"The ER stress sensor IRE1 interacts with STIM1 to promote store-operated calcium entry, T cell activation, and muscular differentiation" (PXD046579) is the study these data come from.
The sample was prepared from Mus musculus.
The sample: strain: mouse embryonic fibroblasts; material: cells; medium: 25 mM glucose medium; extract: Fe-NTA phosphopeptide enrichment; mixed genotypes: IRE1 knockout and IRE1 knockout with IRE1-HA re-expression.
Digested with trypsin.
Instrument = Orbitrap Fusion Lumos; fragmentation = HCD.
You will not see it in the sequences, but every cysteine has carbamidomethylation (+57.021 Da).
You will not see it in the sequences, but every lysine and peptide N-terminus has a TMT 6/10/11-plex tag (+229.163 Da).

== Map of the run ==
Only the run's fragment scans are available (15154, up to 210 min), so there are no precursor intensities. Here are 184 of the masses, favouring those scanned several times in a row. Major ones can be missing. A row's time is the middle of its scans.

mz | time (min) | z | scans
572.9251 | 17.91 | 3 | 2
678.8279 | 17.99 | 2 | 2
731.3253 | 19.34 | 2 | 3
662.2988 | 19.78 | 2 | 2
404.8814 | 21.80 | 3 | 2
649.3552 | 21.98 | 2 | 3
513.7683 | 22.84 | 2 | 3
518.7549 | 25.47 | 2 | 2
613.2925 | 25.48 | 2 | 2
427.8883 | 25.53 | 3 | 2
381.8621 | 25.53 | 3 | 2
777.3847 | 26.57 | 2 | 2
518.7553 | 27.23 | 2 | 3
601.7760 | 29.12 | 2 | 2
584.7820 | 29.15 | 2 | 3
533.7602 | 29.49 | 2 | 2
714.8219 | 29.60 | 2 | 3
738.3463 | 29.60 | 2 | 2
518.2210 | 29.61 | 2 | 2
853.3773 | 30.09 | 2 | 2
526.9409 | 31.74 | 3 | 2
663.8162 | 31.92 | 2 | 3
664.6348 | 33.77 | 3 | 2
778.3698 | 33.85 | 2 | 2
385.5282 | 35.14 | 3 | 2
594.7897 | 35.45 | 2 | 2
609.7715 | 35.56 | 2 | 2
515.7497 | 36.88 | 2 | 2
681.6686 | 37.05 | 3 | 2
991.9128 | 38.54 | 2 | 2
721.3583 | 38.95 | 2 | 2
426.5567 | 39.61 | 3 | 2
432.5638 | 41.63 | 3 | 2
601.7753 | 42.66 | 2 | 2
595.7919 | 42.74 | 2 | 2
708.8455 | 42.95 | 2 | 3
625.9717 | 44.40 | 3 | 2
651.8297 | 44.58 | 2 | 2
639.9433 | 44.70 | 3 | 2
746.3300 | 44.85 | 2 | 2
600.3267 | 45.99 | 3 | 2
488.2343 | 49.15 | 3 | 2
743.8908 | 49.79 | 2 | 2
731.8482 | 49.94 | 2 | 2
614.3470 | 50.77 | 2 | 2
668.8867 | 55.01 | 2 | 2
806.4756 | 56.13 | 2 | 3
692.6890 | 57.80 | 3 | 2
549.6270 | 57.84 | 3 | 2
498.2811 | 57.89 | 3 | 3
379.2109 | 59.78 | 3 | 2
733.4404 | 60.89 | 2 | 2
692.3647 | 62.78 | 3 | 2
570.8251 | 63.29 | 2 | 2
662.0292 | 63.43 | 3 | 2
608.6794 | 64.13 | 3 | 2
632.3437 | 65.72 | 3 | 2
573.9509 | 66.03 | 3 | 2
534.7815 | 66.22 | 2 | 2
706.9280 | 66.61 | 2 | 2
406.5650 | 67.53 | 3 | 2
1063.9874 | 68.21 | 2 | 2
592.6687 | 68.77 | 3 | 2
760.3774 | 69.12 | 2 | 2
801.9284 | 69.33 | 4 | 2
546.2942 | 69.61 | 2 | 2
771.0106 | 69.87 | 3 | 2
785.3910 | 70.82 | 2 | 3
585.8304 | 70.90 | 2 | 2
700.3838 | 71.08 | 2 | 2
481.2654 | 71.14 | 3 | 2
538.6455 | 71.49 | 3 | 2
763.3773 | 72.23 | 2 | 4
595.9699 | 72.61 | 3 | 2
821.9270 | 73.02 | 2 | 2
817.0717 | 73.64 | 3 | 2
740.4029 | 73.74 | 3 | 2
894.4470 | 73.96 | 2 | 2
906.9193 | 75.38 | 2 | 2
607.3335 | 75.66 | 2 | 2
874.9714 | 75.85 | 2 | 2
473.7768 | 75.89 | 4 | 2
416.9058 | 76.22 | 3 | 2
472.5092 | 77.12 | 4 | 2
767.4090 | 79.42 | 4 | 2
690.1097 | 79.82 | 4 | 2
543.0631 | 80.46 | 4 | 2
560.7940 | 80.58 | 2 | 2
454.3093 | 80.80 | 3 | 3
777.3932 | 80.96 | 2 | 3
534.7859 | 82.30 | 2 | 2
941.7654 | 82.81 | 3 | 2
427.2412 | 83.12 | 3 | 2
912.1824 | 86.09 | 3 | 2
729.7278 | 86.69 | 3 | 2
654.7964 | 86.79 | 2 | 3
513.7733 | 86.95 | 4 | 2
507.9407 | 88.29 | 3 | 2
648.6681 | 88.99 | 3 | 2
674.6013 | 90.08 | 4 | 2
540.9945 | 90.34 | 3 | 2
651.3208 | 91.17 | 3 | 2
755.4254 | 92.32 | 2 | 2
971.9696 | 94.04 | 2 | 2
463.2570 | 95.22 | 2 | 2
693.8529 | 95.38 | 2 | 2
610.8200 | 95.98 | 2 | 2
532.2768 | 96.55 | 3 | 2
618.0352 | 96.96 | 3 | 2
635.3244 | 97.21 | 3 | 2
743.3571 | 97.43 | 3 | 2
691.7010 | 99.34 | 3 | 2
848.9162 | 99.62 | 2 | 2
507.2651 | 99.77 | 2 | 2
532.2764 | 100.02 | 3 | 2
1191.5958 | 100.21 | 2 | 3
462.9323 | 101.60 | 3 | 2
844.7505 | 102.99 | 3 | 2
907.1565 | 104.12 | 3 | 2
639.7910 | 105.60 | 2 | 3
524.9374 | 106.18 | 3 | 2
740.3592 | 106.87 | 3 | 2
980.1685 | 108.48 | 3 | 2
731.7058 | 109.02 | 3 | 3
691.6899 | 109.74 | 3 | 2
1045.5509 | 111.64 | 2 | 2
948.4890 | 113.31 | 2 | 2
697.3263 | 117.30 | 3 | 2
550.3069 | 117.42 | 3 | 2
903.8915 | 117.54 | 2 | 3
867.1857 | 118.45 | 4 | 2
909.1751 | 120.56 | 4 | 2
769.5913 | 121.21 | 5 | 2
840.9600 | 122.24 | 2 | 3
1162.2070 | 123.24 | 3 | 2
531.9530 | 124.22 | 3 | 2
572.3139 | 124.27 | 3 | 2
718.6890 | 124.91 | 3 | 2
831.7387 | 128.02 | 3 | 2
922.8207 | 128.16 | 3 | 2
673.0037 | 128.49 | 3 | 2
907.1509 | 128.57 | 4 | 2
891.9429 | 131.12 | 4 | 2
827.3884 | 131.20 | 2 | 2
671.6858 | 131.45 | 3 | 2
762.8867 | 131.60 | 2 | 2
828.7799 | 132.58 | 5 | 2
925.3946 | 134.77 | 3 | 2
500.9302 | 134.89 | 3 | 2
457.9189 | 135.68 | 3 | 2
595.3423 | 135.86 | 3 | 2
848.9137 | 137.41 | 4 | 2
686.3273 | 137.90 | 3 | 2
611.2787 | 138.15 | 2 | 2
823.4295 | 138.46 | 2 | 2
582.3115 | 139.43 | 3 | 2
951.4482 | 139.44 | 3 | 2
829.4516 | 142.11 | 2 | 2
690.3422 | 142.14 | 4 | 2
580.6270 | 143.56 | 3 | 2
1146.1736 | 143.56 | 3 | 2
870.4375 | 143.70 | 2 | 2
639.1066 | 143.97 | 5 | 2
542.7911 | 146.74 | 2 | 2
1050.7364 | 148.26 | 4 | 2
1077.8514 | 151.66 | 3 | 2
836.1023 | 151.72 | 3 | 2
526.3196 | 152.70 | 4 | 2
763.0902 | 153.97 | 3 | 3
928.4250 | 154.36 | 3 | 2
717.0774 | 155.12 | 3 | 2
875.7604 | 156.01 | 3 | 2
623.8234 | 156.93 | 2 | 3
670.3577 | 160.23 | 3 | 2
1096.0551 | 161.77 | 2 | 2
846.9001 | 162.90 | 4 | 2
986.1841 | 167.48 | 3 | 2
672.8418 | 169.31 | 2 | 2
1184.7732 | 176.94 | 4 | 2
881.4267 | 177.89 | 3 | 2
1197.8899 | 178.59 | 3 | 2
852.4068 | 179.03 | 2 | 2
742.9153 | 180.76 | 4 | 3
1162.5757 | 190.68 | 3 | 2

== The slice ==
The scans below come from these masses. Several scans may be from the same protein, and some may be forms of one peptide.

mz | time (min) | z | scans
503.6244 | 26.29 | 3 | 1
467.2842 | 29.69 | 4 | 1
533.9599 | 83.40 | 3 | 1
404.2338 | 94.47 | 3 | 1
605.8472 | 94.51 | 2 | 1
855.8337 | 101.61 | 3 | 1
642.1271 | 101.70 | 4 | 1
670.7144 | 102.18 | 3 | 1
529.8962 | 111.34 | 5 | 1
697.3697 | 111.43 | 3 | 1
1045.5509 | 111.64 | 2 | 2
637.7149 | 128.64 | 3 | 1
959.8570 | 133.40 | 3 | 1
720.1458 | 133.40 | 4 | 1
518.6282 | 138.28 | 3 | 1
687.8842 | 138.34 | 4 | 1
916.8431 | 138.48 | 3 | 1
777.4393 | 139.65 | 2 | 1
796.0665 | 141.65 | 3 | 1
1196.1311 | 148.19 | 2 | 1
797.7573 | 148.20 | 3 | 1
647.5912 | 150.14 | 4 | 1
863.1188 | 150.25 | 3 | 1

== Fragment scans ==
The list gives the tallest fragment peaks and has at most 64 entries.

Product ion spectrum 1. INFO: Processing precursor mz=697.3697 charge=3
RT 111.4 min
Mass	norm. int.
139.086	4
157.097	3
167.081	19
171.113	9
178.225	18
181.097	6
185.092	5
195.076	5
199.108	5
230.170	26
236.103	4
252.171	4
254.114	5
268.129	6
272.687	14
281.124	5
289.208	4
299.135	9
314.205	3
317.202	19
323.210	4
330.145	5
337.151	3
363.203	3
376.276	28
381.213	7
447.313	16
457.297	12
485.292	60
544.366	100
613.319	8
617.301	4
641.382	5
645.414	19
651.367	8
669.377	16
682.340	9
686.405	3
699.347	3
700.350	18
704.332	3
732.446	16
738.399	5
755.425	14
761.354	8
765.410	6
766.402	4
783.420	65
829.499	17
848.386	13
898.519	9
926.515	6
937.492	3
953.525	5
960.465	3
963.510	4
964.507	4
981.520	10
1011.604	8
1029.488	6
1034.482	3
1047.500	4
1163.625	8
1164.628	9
Sequence: SPAPSNPTLS[Phospho]PSTPAK
Match confidence: near certain
Protein: Myb-binding protein 1A (Mybbp1a, Q7TPV4)
Identified fragments:
* 157.10 = PS-CO internal
* 167.08 = PS-H2O internal
* 171.11 = PT-CO internal
* 181.10 = PT-H2O internal
* 185.09 = PS internal
* 199.11 = PT internal
* 230.17 = cleaved tag
* 272.69 = y3++
* 281.12 = PSN-H2O internal
* 289.21 = a1
* 299.14 = PSN internal
* 314.21 = y4-H2O++
* 317.20 = b1
* 323.21 = y4++
* 376.28 = y1
* 447.31 = y2
* 457.30 = a3
* 485.29 = b3
* 544.37 = y3
* 641.38 = a5
* 645.41 = y4
* 651.37 = b5-H2O
* 669.38 = b5
* 732.45 = y5
* 755.43 = a6
* 765.41 = b6-H2O
* 783.42 = b6
* 829.50 = y6
* 898.52 = y7-H3PO4
* 953.53 = a8
* 963.51 = b8-H2O
* 964.51 = b8-H2O iso1
* 981.52 = b8
* 1011.60 = y8-H3PO4
* 1163.63 = b10-H3PO4
* 1164.63 = b10-H3PO4 iso1

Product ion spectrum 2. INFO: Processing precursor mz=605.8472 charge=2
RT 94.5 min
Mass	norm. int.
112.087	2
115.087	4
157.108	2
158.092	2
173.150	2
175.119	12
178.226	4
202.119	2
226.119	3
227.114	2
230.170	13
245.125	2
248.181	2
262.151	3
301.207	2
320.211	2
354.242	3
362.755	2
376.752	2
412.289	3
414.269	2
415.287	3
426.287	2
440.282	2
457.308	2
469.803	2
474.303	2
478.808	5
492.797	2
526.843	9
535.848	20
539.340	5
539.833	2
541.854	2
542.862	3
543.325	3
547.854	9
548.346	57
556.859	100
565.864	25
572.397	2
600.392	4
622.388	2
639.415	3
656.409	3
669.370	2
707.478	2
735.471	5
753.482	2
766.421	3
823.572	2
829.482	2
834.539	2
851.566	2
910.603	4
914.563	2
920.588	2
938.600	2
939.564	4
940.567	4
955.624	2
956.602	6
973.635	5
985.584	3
Sequence: ARLS[Phospho]LVSR
Match confidence: near certain
Protein: Myb-binding protein 1A (Mybbp1a, Q7TPV4)
Identified fragments:
* 112.09 = immonium R-NH3
* 157.11 = y1-H2O
* 158.09 = y1-NH3
* 175.12 = y1
* 230.17 = cleaved tag
* 245.13 = y2-NH3
* 262.15 = y2
* 301.21 = b1
* 320.21 = b4-H3PO4++
* 376.75 = b5-H3PO4++
* 426.29 = b6-H3PO4++
* 440.28 = b2-NH3
* 457.31 = b2
* 469.80 = b7-H3PO4++
* 474.30 = y4
* 543.33 = y5-H3PO4
* 556.86 = precursor-H3PO4++
* 639.42 = b4-H3PO4
* 656.41 = y6-H3PO4
* 851.57 = b6-H3PO4
* 938.60 = b7-H3PO4

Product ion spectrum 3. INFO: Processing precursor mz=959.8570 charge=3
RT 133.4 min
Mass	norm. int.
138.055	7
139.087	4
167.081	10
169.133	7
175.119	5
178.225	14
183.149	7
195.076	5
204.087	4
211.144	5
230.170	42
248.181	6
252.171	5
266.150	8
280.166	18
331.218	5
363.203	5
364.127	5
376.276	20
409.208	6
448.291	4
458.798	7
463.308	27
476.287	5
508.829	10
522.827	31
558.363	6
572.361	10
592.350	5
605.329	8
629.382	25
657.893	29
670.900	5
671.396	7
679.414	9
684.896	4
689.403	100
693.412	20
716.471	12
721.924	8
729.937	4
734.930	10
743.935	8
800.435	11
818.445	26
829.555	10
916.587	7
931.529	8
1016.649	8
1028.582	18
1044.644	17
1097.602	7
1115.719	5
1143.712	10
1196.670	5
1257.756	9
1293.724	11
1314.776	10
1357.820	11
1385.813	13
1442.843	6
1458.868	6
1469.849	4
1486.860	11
Sequence: EKLSQVNGATPVS[Phospho]PIEPESK
Match confidence: near certain
Protein: Myb-binding protein 1A (Mybbp1a, Q7TPV4)
Identified fragments:
* 183.15 = PI-CO internal
* 211.14 = PI internal
* 230.17 = cleaved tag
* 331.22 = a1
* 364.13 = PVS[Phospho] internal
* 376.28 = y1
* 458.80 = b4++
* 463.31 = y2
* 522.83 = b5++
* 572.36 = b6++
* 592.35 = y3
* 629.38 = b7++
* 657.89 = b8++
* 671.40 = y4-H2O
* 684.90 = b9-NH3++
* 689.40 = y4
* 693.41 = b9++
* 716.47 = b2
* 734.93 = b10-H2O++
* 743.94 = b10++
* 800.44 = y5-H2O
* 818.45 = y5
* 829.56 = b3
* 916.59 = b4
* 931.53 = y6
* 1016.65 = a5
* 1028.58 = y7
* 1044.64 = b5
* 1097.60 = y8-H3PO4
* 1115.72 = a6
* 1143.71 = b6
* 1196.67 = y9-H3PO4
* 1257.76 = b7
* 1293.72 = y10-H3PO4
* 1314.78 = b8
* 1357.82 = a9
* 1385.81 = b9
* 1458.87 = a10
* 1469.85 = b10-NH3
* 1486.86 = b10

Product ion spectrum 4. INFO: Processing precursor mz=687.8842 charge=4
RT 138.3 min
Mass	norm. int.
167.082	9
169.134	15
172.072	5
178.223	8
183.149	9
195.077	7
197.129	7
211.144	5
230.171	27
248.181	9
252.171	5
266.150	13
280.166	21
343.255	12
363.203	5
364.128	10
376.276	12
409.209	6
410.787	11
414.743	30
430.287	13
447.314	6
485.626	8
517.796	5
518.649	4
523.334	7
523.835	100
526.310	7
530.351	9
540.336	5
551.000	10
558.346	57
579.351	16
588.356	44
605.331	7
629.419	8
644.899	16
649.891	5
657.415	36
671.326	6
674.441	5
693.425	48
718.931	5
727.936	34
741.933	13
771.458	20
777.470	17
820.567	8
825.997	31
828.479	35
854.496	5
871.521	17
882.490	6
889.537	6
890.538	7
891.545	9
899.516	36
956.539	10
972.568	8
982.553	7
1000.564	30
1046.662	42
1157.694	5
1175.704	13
Sequence: LSQVNGATPVS[Phospho]PIEPESKK
Match confidence: near certain
Protein: Myb-binding protein 1A (Mybbp1a, Q7TPV4)
Identified fragments:
* 169.13 = PV-CO internal
* 172.07 = NG internal
* 183.15 = PI-CO internal
* 197.13 = PV internal
* 211.14 = PI internal
* 230.17 = cleaved tag
* 343.26 = b1
* 364.13 = PVS[Phospho] internal
* 376.28 = y1
* 410.79 = y3++
* 430.29 = b2
* 523.84 = y5++
* 530.35 = a3
* 540.34 = b3-H2O
* 558.35 = b3
* 579.35 = y6-H2O++
* 588.36 = y6++
* 629.42 = a4
* 644.90 = y7++
* 657.42 = b4
* 693.43 = y8++
* 727.94 = y9-H3PO4++
* 771.46 = b5
* 777.47 = y10-H3PO4++
* 820.57 = y3
* 826.00 = y11-H3PO4++
* 828.48 = b6
* 871.52 = a7
* 882.49 = b7-NH3
* 899.52 = b7
* 972.57 = a8
* 982.55 = b8-H2O
* 1000.56 = b8
* 1046.66 = y5
* 1157.69 = y6-H2O
* 1175.70 = y6

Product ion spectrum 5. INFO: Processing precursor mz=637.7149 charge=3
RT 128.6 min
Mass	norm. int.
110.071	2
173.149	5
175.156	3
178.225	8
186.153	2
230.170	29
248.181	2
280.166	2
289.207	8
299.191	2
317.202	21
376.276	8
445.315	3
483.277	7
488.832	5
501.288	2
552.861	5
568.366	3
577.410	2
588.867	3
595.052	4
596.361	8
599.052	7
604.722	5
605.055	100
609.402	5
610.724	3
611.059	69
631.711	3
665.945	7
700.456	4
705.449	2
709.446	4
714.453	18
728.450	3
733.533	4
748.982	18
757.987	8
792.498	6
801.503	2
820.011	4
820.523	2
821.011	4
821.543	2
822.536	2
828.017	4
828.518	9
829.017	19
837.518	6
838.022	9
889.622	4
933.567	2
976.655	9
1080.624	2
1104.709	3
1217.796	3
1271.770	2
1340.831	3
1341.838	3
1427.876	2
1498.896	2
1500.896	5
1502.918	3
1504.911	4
Sequence: SPS[Phospho]LLQSGVKK
Match confidence: near certain
Protein: Myb-binding protein 1A (Mybbp1a, Q7TPV4)
Identified fragments:
* 230.17 = cleaved tag
* 289.21 = a1
* 317.20 = b1
* 376.28 = y1
* 445.32 = y4++
* 483.28 = b3-H3PO4
* 488.83 = y5++
* 552.86 = y6++
* 596.36 = b4-H3PO4
* 605.06 = precursor-H3PO4+++
* 609.40 = y7++
* 631.71 = precursor-H2O+++
* 665.95 = y8++
* 700.46 = y9-H3PO4++
* 709.45 = b5-H3PO4
* 733.53 = y2
* 748.98 = y10-H3PO4++
* 889.62 = y4
* 976.66 = y5
* 1080.62 = b9-H3PO4
* 1104.71 = y6
* 1217.80 = y7

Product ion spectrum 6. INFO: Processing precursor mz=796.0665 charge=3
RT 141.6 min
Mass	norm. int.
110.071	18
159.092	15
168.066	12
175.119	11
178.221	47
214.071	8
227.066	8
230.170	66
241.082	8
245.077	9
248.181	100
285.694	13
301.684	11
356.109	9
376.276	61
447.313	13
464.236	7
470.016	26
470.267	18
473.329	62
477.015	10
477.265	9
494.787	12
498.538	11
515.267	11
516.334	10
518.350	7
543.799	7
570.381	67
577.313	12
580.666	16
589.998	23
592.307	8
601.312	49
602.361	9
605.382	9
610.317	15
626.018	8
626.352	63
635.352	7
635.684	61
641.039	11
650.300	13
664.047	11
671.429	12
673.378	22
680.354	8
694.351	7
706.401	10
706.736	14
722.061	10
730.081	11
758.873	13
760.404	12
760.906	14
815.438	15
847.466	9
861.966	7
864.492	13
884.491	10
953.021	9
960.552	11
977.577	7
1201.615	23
Sequence: RFS[Phospho]VQEQDWETTPPK
Match confidence: near certain
Protein: Ribosomal RNA small subunit methyltransferase NEP1 (Emg1, O35130)
Identified fragments:
* 159.09 = immonium W
* 230.17 = cleaved tag
* 285.69 = y3++
* 301.68 = b3-H3PO4++
* 376.28 = y1
* 464.24 = b5++
* 473.33 = y2
* 543.80 = b7-H3PO4++
* 570.38 = y3
* 601.31 = b8-H3PO4++
* 602.36 = b3-H3PO4
* 650.30 = b8++
* 671.43 = y4
* 694.35 = b9-H3PO4++
* 758.87 = b10-H3PO4++
* 884.49 = y6-NH3
* 1201.62 = b8-H3PO4

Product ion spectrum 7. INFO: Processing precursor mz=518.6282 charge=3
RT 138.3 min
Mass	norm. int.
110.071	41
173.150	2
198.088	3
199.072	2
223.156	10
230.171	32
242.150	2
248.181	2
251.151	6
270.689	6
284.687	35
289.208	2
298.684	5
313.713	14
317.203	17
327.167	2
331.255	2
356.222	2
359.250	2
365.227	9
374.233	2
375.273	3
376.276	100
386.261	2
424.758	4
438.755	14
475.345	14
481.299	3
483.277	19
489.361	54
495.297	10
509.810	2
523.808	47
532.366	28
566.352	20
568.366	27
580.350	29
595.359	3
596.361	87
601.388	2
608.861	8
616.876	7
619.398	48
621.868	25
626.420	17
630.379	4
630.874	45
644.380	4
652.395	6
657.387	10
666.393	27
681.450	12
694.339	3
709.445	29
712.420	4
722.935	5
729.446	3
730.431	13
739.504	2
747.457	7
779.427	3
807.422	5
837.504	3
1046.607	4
Compared with scan 5, this peptide measures about 357.26 Da lighter. Shared peaks include that scan's b1 and y1. Moved by the same mass, divided by the ion's charge: that scan's y4 to 532.37 (y3 here), y5 to 619.40 (y4 here), y6 to 747.46 (y5 here), y6++ to 374.23 (y5++ here).
Sequence: SPS[Phospho]LLQSGVK
Match confidence: near certain
Protein: Myb-binding protein 1A (Mybbp1a, Q7TPV4)
Identified fragments:
* 230.17 = cleaved tag
* 242.15 = LQ internal
* 289.21 = a1
* 317.20 = b1
* 359.25 = y1-NH3
* 365.23 = y5-H2O++
* 374.23 = y5++
* 376.28 = y1
* 386.26 = a2
* 475.35 = y2
* 483.28 = b3-H3PO4
* 532.37 = y3
* 596.36 = b4-H3PO4
* 601.39 = y4-H2O
* 619.40 = y4
* 694.34 = b4
* 709.45 = b5-H3PO4
* 729.45 = y5-H2O
* 730.43 = y5-NH3
* 747.46 = y5
* 779.43 = a5
* 807.42 = b5
* 837.50 = b6-H3PO4

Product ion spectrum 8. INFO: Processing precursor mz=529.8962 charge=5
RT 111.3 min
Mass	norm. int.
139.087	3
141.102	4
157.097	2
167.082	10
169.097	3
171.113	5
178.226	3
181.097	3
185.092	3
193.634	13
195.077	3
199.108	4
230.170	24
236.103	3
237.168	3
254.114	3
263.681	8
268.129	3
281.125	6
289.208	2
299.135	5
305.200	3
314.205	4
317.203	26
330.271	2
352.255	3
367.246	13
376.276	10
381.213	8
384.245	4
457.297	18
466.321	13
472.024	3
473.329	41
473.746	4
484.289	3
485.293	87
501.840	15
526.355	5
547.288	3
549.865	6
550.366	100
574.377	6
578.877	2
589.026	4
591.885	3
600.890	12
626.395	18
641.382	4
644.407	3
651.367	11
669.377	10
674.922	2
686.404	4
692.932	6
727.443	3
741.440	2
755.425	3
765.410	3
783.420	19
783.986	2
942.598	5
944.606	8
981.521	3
Relative to scan 1, this peptide measures about 555.36 Da heavier. The peaks in common include scan 1's b1, b3, b5, b6, b8 and y1. Moved by the same mass, divided by the ion's charge: scan 1's y3++ to 550.37 (y6++ here), y4++ to 600.89 (y7++ here).
Sequence: SPAPSNPTLS[Phospho]PSTPAKTPK
Match confidence: near certain
Protein: Myb-binding protein 1A (Mybbp1a, Q7TPV4)
Identified fragments:
* 141.10 = PA-CO internal
* 157.10 = PS-CO internal
* 167.08 = PS-H2O internal
* 169.10 = PA internal
* 171.11 = PT-CO internal
* 181.10 = PT-H2O internal
* 185.09 = PS internal
* 199.11 = PT internal
* 230.17 = cleaved tag
* 237.17 = y2++
* 281.13 = PSN-H2O internal
* 289.21 = a1
* 299.14 = PSN internal
* 317.20 = b1
* 367.25 = y6+++
* 376.28 = y1
* 457.30 = a3
* 466.32 = y4++
* 473.33 = y2
* 485.29 = b3
* 501.84 = y5++
* 526.36 = PAK internal
* 550.37 = y6++
* 574.38 = y3
* 591.89 = y7-H2O++
* 600.89 = y7++
* 641.38 = a5
* 644.41 = y8++
* 651.37 = b5-H2O
* 669.38 = b5
* 692.93 = y9++
* 727.44 = y10-H3PO4++
* 755.43 = a6
* 765.41 = b6-H2O
* 783.42 = b6
* 783.99 = y11-H3PO4++
* 981.52 = b8

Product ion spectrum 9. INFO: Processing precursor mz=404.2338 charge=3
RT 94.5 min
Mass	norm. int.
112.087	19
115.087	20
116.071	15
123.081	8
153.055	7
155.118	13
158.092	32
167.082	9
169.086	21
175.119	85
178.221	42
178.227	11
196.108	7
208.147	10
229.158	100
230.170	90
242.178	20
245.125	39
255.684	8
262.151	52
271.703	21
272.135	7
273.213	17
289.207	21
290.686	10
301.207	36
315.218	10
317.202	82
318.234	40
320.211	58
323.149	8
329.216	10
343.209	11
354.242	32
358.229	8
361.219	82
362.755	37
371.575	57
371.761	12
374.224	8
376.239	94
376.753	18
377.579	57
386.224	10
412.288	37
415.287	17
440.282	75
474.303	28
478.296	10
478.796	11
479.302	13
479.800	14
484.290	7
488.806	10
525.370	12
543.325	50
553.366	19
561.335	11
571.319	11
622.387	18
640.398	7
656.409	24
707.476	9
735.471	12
Same neutral mass as scan 2, in a different charge state and at about the same time. Recurring here: that scan's b1, y1, y2 and y4.
Sequence: ARLS[Phospho]LVSR
Match confidence: near certain
Protein: Myb-binding protein 1A (Mybbp1a, Q7TPV4)
Identified fragments:
* 112.09 = immonium R-NH3
* 158.09 = y1-NH3
* 175.12 = y1
* 229.16 = b2++
* 230.17 = cleaved tag
* 245.13 = y2-NH3
* 262.15 = y2
* 273.21 = a1
* 301.21 = b1
* 320.21 = b4-H3PO4++
* 343.21 = y3-H2O
* 361.22 = y3
* 371.58 = precursor-H3PO4+++
* 376.75 = b5-H3PO4++
* 440.28 = b2-NH3
* 474.30 = y4
* 543.33 = y5-H3PO4
* 553.37 = b3-NH3
* 656.41 = y6-H3PO4

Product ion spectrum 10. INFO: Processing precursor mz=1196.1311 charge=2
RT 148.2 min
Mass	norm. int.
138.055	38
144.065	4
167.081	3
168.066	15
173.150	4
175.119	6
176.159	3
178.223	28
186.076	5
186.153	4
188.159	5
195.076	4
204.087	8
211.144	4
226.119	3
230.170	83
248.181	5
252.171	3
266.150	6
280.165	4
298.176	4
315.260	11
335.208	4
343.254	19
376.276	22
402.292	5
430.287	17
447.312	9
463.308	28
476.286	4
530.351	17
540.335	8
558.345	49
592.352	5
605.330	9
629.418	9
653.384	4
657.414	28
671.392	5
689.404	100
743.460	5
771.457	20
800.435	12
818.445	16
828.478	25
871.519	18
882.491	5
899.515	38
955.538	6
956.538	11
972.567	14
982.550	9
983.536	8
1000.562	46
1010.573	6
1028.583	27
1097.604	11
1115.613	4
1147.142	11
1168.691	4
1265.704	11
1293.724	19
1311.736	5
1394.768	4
Against scan 4, the neutral mass is about 357.26 Da lighter. The peaks in common include scan 4's b2, b3, b4, b5, b6, b7, b8 and y1. Shifted by that mass: that scan's y3 to 463.31 (y2 here), y5 to 689.40 (y4 here), y6 to 818.45 (y5 here).
Sequence: LSQVNGATPVS[Phospho]PIEPESK
Match confidence: very likely
Protein: Myb-binding protein 1A (Mybbp1a, Q7TPV4)
Identified fragments:
* 211.14 = PI internal
* 230.17 = cleaved tag
* 280.17 = TPV-H2O internal
* 298.18 = TPV internal
* 315.26 = a1
* 343.25 = b1
* 376.28 = y1
* 402.29 = a2
* 430.29 = b2
* 463.31 = y2
* 530.35 = a3
* 540.34 = b3-H2O
* 558.35 = b3
* 592.35 = y3
* 629.42 = a4
* 657.41 = b4
* 671.39 = y4-H2O
* 689.40 = y4
* 743.46 = a5
* 771.46 = b5
* 800.44 = y5-H2O
* 818.45 = y5
* 828.48 = b6
* 871.52 = a7
* 882.49 = b7-NH3
* 899.52 = b7
* 972.57 = a8
* 982.55 = b8-H2O
* 983.54 = b8-NH3
* 1000.56 = b8
* 1010.57 = y7-H2O
* 1028.58 = y7
* 1147.14 = precursor-H3PO4++
* 1265.70 = b11-H3PO4
* 1293.72 = y10-H3PO4
* 1394.77 = y11-H3PO4

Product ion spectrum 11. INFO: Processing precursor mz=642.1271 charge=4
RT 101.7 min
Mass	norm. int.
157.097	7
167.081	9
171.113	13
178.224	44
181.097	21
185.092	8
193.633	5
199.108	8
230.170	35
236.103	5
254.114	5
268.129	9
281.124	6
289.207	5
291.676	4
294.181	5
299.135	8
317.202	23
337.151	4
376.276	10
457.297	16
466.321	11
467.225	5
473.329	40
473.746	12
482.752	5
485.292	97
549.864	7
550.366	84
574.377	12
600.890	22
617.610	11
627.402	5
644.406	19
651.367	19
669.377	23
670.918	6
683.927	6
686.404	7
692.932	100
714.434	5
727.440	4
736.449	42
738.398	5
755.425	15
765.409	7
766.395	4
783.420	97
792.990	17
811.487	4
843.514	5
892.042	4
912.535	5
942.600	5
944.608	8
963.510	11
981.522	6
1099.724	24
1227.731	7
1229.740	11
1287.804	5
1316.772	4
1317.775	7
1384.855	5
Relative to scan 8, the neutral mass is about 79.97 Da lighter. The peaks in common include that scan's y1, y2, y3, y4++, y6++, y7++, y8++ and y9++.
Sequence: SPAPSNPTLSPSTPAKTPK
Match confidence: near certain
Protein: Myb-binding protein 1A (Mybbp1a, Q7TPV4)
Identified fragments:
* 157.10 = PS-CO internal
* 167.08 = PS-H2O internal
* 171.11 = PT-CO internal
* 181.10 = PT-H2O internal
* 185.09 = PS internal
* 199.11 = PT internal
* 230.17 = cleaved tag
* 281.12 = PSN-H2O internal
* 289.21 = a1
* 299.14 = PSN internal
* 317.20 = b1
* 376.28 = y1
* 457.30 = a3
* 466.32 = y4++
* 467.23 = PAPSN internal
* 473.33 = y2
* 485.29 = b3
* 550.37 = y6++
* 574.38 = y3
* 600.89 = y7++
* 627.40 = TPAK internal
* 644.41 = y8++
* 651.37 = b5-H2O
* 669.38 = b5
* 683.93 = y9-H2O++
* 692.93 = y9++
* 727.44 = y10-H2O++
* 736.45 = y10++
* 755.43 = a6
* 765.41 = b6-H2O
* 766.40 = b6-NH3
* 783.42 = b6
* 792.99 = y11++
* 811.49 = PSTPAK internal
* 843.51 = y12++
* 892.04 = y13++
* 963.51 = b8-H2O
* 981.52 = b8
* 1099.72 = y6
* 1287.80 = y8
* 1384.86 = y9

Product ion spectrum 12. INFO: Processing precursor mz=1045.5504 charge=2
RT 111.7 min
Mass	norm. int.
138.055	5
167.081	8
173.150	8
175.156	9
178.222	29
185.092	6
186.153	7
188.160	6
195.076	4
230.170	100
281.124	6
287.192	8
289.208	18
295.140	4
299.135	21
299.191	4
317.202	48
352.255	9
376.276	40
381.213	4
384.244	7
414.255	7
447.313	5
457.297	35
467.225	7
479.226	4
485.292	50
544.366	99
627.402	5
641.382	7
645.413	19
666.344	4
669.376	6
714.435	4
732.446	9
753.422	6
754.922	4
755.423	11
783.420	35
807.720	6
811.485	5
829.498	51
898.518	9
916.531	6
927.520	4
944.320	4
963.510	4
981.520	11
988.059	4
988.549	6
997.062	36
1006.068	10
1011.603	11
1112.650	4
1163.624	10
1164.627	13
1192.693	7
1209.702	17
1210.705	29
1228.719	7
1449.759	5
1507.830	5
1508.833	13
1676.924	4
Same neutral mass as scan 1, in a different charge state and at about the same time. Recurring here: that scan's b6, b8, y1, y2, y3, y4, y5 and y6.
Sequence: SPAPSNPTLS[Phospho]PSTPAK
Match confidence: near certain
Protein: Myb-binding protein 1A (Mybbp1a, Q7TPV4)
Identified fragments:
* 167.08 = PS-H2O internal
* 185.09 = PS internal
* 230.17 = cleaved tag
* 281.12 = PSN-H2O internal
* 289.21 = a1
* 299.14 = PSN internal
* 317.20 = b1
* 376.28 = y1
* 414.26 = b2
* 447.31 = y2
* 457.30 = a3
* 467.23 = PAPSN internal
* 485.29 = b3
* 544.37 = y3
* 627.40 = y4-H2O
* 641.38 = a5
* 645.41 = y4
* 669.38 = b5
* 714.44 = y5-H2O
* 732.45 = y5
* 755.42 = a6
* 783.42 = b6
* 811.49 = y6-H2O
* 829.50 = y6
* 898.52 = y7-H3PO4
* 963.51 = b8-H2O
* 981.52 = b8
* 1011.60 = y8-H3PO4
* 1112.65 = y9-H3PO4
* 1163.62 = b10-H3PO4
* 1164.63 = b10-H3PO4 iso1
* 1209.70 = y10-H3PO4
* 1507.83 = y13-H3PO4

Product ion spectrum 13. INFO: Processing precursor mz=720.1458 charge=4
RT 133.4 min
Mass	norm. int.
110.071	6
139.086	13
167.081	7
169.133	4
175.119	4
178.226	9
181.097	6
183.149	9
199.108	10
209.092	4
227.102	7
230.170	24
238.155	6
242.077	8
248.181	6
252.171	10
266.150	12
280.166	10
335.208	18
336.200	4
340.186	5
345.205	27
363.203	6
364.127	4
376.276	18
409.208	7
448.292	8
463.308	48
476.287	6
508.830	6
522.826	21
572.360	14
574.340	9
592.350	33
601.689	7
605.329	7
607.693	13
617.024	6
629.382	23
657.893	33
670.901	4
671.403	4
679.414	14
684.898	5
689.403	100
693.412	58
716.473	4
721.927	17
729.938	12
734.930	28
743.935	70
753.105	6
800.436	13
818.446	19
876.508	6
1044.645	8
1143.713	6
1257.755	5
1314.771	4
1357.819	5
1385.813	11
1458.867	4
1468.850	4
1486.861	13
Same neutral mass as scan 3, in a different charge state and at about the same time. Recurring here: scan 3's b9++, b10, b10++, y1, y2, y3, y4 and y5.
Sequence: EKLSQVNGATPVS[Phospho]PIEPESK
Match confidence: near certain
Protein: Myb-binding protein 1A (Mybbp1a, Q7TPV4)
Identified fragments:
* 181.10 = TP-H2O internal
* 199.11 = TP internal
* 209.09 = EP-H2O internal
* 227.10 = EP internal
* 230.17 = cleaved tag
* 336.20 = y4-H2O++
* 340.19 = PIE internal
* 345.21 = y4++
* 364.13 = PVS[Phospho] internal
* 376.28 = y1
* 463.31 = y2
* 522.83 = b5++
* 572.36 = b6++
* 574.34 = y3-H2O
* 592.35 = y3
* 629.38 = b7++
* 657.89 = b8++
* 684.90 = b9-NH3++
* 689.40 = y4
* 693.41 = b9++
* 716.47 = b2
* 734.93 = b10-H2O++
* 743.94 = b10++
* 800.44 = y5-H2O
* 818.45 = y5
* 876.51 = b13-H3PO4++
* 1044.65 = b5
* 1143.71 = b6
* 1257.76 = b7
* 1314.77 = b8
* 1357.82 = a9
* 1385.81 = b9
* 1458.87 = a10
* 1468.85 = b10-H2O
* 1486.86 = b10

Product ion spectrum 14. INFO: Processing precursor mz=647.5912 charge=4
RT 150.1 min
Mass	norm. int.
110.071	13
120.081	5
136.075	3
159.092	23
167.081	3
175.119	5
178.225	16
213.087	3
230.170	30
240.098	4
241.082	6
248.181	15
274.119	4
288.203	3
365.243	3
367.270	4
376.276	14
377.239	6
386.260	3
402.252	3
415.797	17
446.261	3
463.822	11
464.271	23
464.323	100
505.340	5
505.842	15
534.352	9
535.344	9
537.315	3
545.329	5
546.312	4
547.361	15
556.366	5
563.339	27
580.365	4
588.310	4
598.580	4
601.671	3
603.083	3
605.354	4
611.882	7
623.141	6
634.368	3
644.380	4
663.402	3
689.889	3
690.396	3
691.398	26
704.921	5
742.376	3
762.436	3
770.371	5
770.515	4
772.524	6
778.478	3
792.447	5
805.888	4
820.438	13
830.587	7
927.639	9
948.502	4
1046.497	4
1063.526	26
Sequence: FSVQEQDWETT[Phospho]PPKK
Match confidence: very likely
Protein: Ribosomal RNA small subunit methyltransferase NEP1 (Emg1, O35130)
Identified fragments:
* 120.08 = immonium F
* 159.09 = immonium W
* 230.17 = cleaved tag
* 367.27 = y2++
* 376.28 = y1
* 377.24 = b1
* 415.80 = y3++
* 446.26 = b2-H2O
* 464.27 = b2
* 464.32 = y4++
* 505.84 = y5-H3PO4++
* 535.34 = a3
* 545.33 = b3-H2O
* 546.31 = y5-NH3++
* 556.37 = y6-H3PO4++
* 563.34 = b3
* 605.35 = y6++
* 663.40 = a4
* 691.40 = b4
* 792.45 = a5
* 820.44 = b5
* 830.59 = y3
* 927.64 = y4
* 948.50 = b6
* 1046.50 = b7-NH3
* 1063.53 = b7

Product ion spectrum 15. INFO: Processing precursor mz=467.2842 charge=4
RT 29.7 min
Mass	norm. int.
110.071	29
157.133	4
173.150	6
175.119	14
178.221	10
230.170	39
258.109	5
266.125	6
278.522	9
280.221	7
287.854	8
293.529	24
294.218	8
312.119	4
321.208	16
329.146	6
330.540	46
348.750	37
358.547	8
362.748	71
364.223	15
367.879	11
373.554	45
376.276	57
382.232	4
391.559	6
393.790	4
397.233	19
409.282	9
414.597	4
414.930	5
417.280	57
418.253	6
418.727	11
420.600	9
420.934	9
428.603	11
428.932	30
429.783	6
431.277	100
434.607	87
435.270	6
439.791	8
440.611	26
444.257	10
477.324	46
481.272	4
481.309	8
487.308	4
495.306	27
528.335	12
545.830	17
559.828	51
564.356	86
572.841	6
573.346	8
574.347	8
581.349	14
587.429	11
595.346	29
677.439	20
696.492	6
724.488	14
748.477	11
Sequence: KHHQEALSTK
Match confidence: near certain
Protein: Myb-binding protein 1A (Mybbp1a, Q7TPV4)
Identified fragments:
* 110.07 = immonium H
* 230.17 = cleaved tag
* 258.11 = QE internal
* 266.13 = HQ internal
* 287.85 = b3+++
* 294.22 = b1++
* 329.15 = QEA internal
* 330.54 = b4+++
* 362.75 = b2++
* 373.55 = b5+++
* 376.28 = y1
* 397.23 = b6+++
* 431.28 = b3++
* 477.32 = y2
* 495.31 = b4++
* 559.83 = b5++
* 564.36 = y3
* 587.43 = b1
* 595.35 = b6++
* 677.44 = y4
* 696.49 = a2
* 724.49 = b2
* 748.48 = y5

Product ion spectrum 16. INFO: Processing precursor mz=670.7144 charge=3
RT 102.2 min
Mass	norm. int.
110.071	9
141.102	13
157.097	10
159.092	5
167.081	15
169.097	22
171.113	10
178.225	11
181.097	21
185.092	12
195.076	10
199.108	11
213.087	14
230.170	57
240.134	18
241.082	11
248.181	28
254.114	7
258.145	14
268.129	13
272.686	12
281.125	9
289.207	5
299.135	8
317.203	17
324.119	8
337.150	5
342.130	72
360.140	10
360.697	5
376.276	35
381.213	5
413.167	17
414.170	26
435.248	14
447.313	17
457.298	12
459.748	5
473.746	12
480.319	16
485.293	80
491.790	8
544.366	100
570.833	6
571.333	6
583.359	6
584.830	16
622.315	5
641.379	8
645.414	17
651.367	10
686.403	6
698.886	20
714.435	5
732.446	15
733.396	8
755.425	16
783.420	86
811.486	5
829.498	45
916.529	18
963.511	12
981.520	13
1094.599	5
Compared with scan 12, the neutral mass is about 79.96 Da lighter. Shared peaks include that scan's b6, b8, y1, y2, y3, y4, y5 and y6.
Sequence: SPAPSNPTLSPSTPAK
Match confidence: near certain
Protein: Myb-binding protein 1A (Mybbp1a, Q7TPV4)
Identified fragments:
* 141.10 = PA-CO internal
* 157.10 = PS-CO internal
* 167.08 = PS-H2O internal
* 169.10 = PA internal
* 171.11 = PT-CO internal
* 181.10 = PT-H2O internal
* 185.09 = PS internal
* 199.11 = PT internal
* 230.17 = cleaved tag
* 272.69 = y3++
* 281.13 = PSN-H2O internal
* 289.21 = a1
* 299.14 = PSN internal
* 317.20 = b1
* 376.28 = y1
* 447.31 = y2
* 457.30 = a3
* 485.29 = b3
* 544.37 = y3
* 645.41 = y4
* 651.37 = b5-H2O
* 714.44 = y5-H2O
* 732.45 = y5
* 755.43 = a6
* 783.42 = b6
* 811.49 = y6-H2O
* 829.50 = y6
* 916.53 = y7
* 963.51 = b8-H2O
* 981.52 = b8
* 1094.60 = b9

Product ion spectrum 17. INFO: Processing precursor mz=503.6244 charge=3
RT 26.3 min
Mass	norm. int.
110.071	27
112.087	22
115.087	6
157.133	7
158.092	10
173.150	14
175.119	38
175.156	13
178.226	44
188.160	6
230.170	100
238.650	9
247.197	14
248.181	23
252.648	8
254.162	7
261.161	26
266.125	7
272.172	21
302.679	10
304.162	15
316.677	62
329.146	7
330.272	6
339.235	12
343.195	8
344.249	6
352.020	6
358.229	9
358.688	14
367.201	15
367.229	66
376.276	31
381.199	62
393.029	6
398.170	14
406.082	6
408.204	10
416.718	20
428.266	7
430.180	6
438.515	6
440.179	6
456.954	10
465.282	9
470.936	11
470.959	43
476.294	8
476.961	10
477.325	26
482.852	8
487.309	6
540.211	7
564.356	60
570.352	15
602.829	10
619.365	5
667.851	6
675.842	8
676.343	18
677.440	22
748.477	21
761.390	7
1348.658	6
Relative to scan 15, this peptide measures about 357.26 Da lighter. The peaks in common include that scan's y1, y2, y3, y4 and y5. Shifted by that mass, divided by the ion's charge: that scan's b2 to 367.23 (b1 here), b3++ to 252.65 (b2++ here), b4++ to 316.68 (b3++ here), b5++ to 381.20 (b4++ here), b6++ to 416.72 (b5++ here).
Sequence: HHQEALSTK
Match confidence: near certain
Protein: Myb-binding protein 1A (Mybbp1a, Q7TPV4)
Identified fragments:
* 110.07 = immonium H
* 230.17 = cleaved tag
* 252.65 = b2++
* 316.68 = b3++
* 329.15 = QEA internal
* 339.24 = a1
* 367.23 = b1
* 376.28 = y1
* 381.20 = b4++
* 408.20 = b5-NH3++
* 416.72 = b5++
* 476.29 = a2
* 477.33 = y2
* 564.36 = y3
* 677.44 = y4
* 748.48 = y5
* 761.39 = b4

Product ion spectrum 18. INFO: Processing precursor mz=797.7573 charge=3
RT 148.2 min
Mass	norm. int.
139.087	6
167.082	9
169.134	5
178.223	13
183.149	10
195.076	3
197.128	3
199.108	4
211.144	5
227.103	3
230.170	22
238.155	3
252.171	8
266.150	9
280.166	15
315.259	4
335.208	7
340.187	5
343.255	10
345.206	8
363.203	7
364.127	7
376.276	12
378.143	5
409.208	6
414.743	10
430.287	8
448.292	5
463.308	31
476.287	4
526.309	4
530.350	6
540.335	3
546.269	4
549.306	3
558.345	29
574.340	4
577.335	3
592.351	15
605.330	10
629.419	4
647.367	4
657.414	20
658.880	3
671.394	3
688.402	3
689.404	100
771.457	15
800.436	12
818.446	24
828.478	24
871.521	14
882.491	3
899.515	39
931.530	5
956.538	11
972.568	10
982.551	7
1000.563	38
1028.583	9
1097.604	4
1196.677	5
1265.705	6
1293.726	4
The same neutral mass as scan 10, in a different charge state and at about the same time. Shared peaks include that scan's b7, b8, y1, y2, y3, y4, y5 and y7.
Sequence: LSQVNGATPVS[Phospho]PIEPESK
Match confidence: near certain
Protein: Myb-binding protein 1A (Mybbp1a, Q7TPV4)
Identified fragments:
* 169.13 = PV-CO internal
* 183.15 = PI-CO internal
* 197.13 = PV internal
* 199.11 = TP internal
* 211.14 = PI internal
* 227.10 = EP internal
* 230.17 = cleaved tag
* 315.26 = a1
* 340.19 = PIE internal
* 343.26 = b1
* 345.21 = y4++
* 364.13 = PVS[Phospho] internal
* 376.28 = y1
* 378.14 = S[Phospho]PI internal
* 430.29 = b2
* 463.31 = y2
* 530.35 = a3
* 540.34 = b3-H2O
* 549.31 = y8-H3PO4++
* 558.35 = b3
* 574.34 = y3-H2O
* 592.35 = y3
* 629.42 = a4
* 647.37 = y10-H3PO4++
* 657.41 = b4
* 671.39 = y4-H2O
* 689.40 = y4
* 771.46 = b5
* 800.44 = y5-H2O
* 818.45 = y5
* 828.48 = b6
* 871.52 = a7
* 882.49 = b7-NH3
* 899.52 = b7
* 931.53 = y6
* 972.57 = a8
* 982.55 = b8-H2O
* 1000.56 = b8
* 1028.58 = y7
* 1196.68 = b10
* 1265.71 = b11-H3PO4
* 1293.73 = y10-H3PO4

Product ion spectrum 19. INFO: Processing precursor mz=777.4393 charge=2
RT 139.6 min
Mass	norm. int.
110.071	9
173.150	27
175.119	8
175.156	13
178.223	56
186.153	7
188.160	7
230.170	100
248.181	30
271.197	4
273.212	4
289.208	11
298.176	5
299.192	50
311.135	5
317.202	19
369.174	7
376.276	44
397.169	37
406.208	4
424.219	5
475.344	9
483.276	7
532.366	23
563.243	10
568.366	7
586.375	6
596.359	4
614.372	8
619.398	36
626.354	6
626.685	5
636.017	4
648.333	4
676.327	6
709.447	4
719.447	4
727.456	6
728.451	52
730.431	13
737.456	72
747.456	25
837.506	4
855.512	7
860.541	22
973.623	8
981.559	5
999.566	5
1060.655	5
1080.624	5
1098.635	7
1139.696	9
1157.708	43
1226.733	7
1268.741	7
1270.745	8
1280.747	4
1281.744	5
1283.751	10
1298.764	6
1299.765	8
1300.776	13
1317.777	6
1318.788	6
Same neutral mass as scan 7, in a different charge state. A modification may sit on another residue here, which would move the fragments between the two sites. Recurring here: scan 7's y1, y2, y3, y4 and y5.
Sequence: S[Phospho]PSLLQSGVK
Match confidence: near certain
Protein: Myb-binding protein 1A (Mybbp1a, Q7TPV4)
Identified fragments:
* 230.17 = cleaved tag
* 298.18 = PSL internal
* 369.17 = a1
* 376.28 = y1
* 397.17 = b1
* 475.34 = y2
* 483.28 = b3-H3PO4
* 532.37 = y3
* 563.24 = b3-H2O
* 596.36 = b4-H3PO4
* 619.40 = y4
* 626.35 = PSLLQS internal
* 676.33 = b4-H2O
* 709.45 = b5-H3PO4
* 728.45 = precursor-H3PO4++
* 730.43 = y5-NH3
* 747.46 = y5
* 837.51 = b6-H3PO4
* 860.54 = y6
* 973.62 = y7
* 981.56 = b8-H3PO4
* 1060.66 = y8
* 1080.62 = b9-H3PO4
* 1139.70 = y9-H2O
* 1157.71 = y9

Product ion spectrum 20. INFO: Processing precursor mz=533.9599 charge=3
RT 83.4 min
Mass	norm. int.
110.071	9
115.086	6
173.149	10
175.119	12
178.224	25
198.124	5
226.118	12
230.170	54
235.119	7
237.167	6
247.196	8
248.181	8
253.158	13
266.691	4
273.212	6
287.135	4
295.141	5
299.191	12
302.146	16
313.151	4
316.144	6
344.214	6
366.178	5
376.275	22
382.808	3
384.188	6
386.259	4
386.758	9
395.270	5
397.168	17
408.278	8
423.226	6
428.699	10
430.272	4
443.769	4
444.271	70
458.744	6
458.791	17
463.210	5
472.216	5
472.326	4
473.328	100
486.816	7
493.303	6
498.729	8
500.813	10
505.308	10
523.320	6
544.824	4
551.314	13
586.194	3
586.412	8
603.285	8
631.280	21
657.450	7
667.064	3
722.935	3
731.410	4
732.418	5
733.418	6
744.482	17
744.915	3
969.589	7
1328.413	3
Sequence: S[Phospho]PHPQSALPK
Match confidence: near certain
Protein: Myb-binding protein 1A (Mybbp1a, Q7TPV4)
Identified fragments:
* 110.07 = immonium H
* 230.17 = cleaved tag
* 237.17 = y2++
* 287.14 = QSA internal
* 295.14 = PQS-H2O internal
* 313.15 = PQS internal
* 316.14 = b3++
* 376.28 = y1
* 384.19 = PQSA internal
* 397.17 = b1
* 423.23 = b6-H3PO4++
* 428.70 = b5++
* 458.74 = b7-H3PO4++
* 463.21 = b6-H2O++
* 472.22 = b6++
* 473.33 = y2
* 498.73 = b7-H2O++
* 544.82 = y8-H2O++
* 586.41 = y3
* 603.29 = a3
* 631.28 = b3
* 657.45 = y4
* 744.48 = y5
* 969.59 = y7

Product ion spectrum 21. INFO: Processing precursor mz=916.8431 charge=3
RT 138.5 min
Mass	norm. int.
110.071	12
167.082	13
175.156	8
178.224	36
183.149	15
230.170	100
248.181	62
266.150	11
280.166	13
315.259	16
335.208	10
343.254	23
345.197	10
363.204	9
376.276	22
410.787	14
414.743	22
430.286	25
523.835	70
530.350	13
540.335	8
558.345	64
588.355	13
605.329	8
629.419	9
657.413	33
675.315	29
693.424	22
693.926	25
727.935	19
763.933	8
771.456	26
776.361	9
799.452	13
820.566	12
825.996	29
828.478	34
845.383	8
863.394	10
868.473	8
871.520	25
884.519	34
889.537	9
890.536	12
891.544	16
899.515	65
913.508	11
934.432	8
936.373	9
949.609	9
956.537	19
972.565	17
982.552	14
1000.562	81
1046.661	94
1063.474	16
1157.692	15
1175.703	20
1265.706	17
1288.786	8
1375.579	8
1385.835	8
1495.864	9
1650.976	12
The same neutral mass as scan 4, in a different charge state and at about the same time. Recurring here: scan 4's y1, y3, y3++, y5, y5++, y6, y6++ and y8++.
Sequence: LSQVNGATPVS[Phospho]PIEPESKK
Match confidence: near certain
Protein: Myb-binding protein 1A (Mybbp1a, Q7TPV4)
Identified fragments:
* 230.17 = cleaved tag
* 315.26 = a1
* 343.25 = b1
* 376.28 = y1
* 410.79 = y3++
* 430.29 = b2
* 523.84 = y5++
* 530.35 = a3
* 540.34 = b3-H2O
* 558.35 = b3
* 588.36 = y6++
* 629.42 = a4
* 657.41 = b4
* 693.42 = y8++
* 693.93 = y8++ iso1
* 727.94 = y9-H3PO4++
* 771.46 = b5
* 820.57 = y3
* 826.00 = y11-H3PO4++
* 828.48 = b6
* 871.52 = a7
* 899.52 = b7
* 949.61 = y4
* 972.57 = a8
* 982.55 = b8-H2O
* 1000.56 = b8
* 1046.66 = y5
* 1157.69 = y6-H2O
* 1175.70 = y6
* 1265.71 = b11-H3PO4
* 1288.79 = y7
* 1385.84 = y8
* 1650.98 = y11-H3PO4

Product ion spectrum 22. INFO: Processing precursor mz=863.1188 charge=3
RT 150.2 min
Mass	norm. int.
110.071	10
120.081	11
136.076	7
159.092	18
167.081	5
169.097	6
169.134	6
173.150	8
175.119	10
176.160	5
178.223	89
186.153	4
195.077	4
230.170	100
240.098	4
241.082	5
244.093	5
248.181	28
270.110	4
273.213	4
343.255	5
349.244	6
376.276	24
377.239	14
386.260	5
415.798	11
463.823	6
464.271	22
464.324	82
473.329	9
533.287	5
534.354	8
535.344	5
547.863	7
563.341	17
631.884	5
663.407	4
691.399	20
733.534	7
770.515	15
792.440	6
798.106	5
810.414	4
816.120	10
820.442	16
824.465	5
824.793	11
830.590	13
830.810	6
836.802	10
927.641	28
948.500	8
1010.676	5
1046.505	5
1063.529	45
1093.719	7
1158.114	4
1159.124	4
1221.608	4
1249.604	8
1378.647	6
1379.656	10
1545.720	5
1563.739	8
Same neutral mass as scan 14, in a different charge state and at about the same time. Shared peaks include scan 14's b5, b6, b7, y1, y3, y3++, y4 and y4++.
Sequence: FSVQEQDWETT[Phospho]PPKK
Match confidence: very likely
Protein: Ribosomal RNA small subunit methyltransferase NEP1 (Emg1, O35130)
Identified fragments:
* 120.08 = immonium F
* 159.09 = immonium W
* 230.17 = cleaved tag
* 244.09 = QD internal
* 349.24 = a1
* 376.28 = y1
* 377.24 = b1
* 415.80 = y3++
* 464.27 = b2
* 464.32 = y4++
* 535.34 = a3
* 563.34 = b3
* 663.41 = a4
* 691.40 = b4
* 733.53 = y2
* 820.44 = b5
* 830.59 = y3
* 927.64 = y4
* 948.50 = b6
* 1010.68 = y5-H3PO4
* 1046.51 = b7-NH3
* 1063.53 = b7
* 1221.61 = a8
* 1249.60 = b8
* 1378.65 = b9

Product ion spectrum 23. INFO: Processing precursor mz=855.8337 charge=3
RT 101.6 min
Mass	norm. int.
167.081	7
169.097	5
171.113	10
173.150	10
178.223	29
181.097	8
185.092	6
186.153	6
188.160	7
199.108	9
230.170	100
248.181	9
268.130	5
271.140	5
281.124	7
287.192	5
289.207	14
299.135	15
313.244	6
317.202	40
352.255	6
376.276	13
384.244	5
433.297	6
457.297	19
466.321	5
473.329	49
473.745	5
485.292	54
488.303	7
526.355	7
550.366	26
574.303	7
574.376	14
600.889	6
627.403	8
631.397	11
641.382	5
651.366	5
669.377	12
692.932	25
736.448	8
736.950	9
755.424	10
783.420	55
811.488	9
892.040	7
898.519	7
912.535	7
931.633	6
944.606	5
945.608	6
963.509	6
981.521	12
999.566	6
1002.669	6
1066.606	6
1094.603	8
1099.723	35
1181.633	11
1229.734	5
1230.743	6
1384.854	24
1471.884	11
The same neutral mass as scan 11, at another charge and at about the same time. The peaks in common include that scan's y4++, y6, y6++, y7++, y9, y9++, y10++ and y13++.
Sequence: SPAPSNPTLSPSTPAKTPK
Match confidence: near certain
Protein: Myb-binding protein 1A (Mybbp1a, Q7TPV4)
Identified fragments:
* 167.08 = PS-H2O internal
* 169.10 = PA internal
* 171.11 = PT-CO internal
* 181.10 = PT-H2O internal
* 185.09 = PS internal
* 199.11 = PT internal
* 230.17 = cleaved tag
* 281.12 = PSN-H2O internal
* 289.21 = a1
* 299.14 = PSN internal
* 317.20 = b1
* 376.28 = y1
* 457.30 = a3
* 466.32 = y4++
* 473.33 = y2
* 485.29 = b3
* 526.36 = PAK internal
* 550.37 = y6++
* 574.38 = y3
* 600.89 = y7++
* 627.40 = TPAK internal
* 641.38 = a5
* 651.37 = b5-H2O
* 669.38 = b5
* 692.93 = y9++
* 736.45 = y10++
* 736.95 = y10++ iso1
* 755.42 = a6
* 783.42 = b6
* 811.49 = PSTPAK internal
* 892.04 = y13++
* 931.63 = y4
* 963.51 = b8-H2O
* 981.52 = b8
* 1002.67 = y5
* 1066.61 = a9
* 1094.60 = b9
* 1099.72 = y6
* 1181.63 = b10
* 1384.85 = y9
* 1471.88 = y10

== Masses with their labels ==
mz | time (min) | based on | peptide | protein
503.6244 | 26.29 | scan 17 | HHQEALSTK | Mybbp1a
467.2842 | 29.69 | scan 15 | KHHQEALSTK | Mybbp1a
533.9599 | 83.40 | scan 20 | S[Phospho]PHPQSALPK | Mybbp1a
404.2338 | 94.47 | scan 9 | ARLS[Phospho]LVSR | Mybbp1a
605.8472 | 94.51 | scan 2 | ARLS[Phospho]LVSR | Mybbp1a
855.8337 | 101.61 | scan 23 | SPAPSNPTLSPSTPAKTPK | Mybbp1a
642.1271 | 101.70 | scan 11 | SPAPSNPTLSPSTPAKTPK | Mybbp1a
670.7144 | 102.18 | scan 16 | SPAPSNPTLSPSTPAK | Mybbp1a
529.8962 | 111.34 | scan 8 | SPAPSNPTLS[Phospho]PSTPAKTPK | Mybbp1a
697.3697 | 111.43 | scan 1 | SPAPSNPTLS[Phospho]PSTPAK | Mybbp1a
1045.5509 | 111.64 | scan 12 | SPAPSNPTLS[Phospho]PSTPAK | Mybbp1a
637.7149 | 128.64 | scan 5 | SPS[Phospho]LLQSGVKK | Mybbp1a
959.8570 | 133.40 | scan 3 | EKLSQVNGATPVS[Phospho]PIEPESK | Mybbp1a
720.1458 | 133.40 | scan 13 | EKLSQVNGATPVS[Phospho]PIEPESK | Mybbp1a
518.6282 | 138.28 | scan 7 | SPS[Phospho]LLQSGVK | Mybbp1a
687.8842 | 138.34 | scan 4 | LSQVNGATPVS[Phospho]PIEPESKK | Mybbp1a
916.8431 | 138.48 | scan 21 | LSQVNGATPVS[Phospho]PIEPESKK | Mybbp1a
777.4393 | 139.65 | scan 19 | S[Phospho]PSLLQSGVK | Mybbp1a
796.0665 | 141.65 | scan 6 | RFS[Phospho]VQEQDWETTPPK | Emg1
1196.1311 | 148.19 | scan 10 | LSQVNGATPVS[Phospho]PIEPESK | Mybbp1a
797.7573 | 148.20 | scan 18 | LSQVNGATPVS[Phospho]PIEPESK | Mybbp1a
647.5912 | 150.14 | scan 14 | FSVQEQDWETT[Phospho]PPKK | Emg1
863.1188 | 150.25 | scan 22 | FSVQEQDWETT[Phospho]PPKK | Emg1

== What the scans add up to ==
- Scans 1, 2, 3, 4, 5, 7, 8, 9, 10, 11, 12, 13, 15, 16, 17, 18, 19, 20, 21 and 23: 11 peptides of Myb-binding protein 1A (Mybbp1a, Q7TPV4). These scans cover residues 1244-1262, 1268-1297, 1303-1312 and 1315-1333 of its 1344 residues.
- Scans 6, 14 and 22: 2 peptides of Ribosomal RNA small subunit methyltransferase NEP1 (Emg1, O35130). These scans cover residues 14-29 of its 244 residues.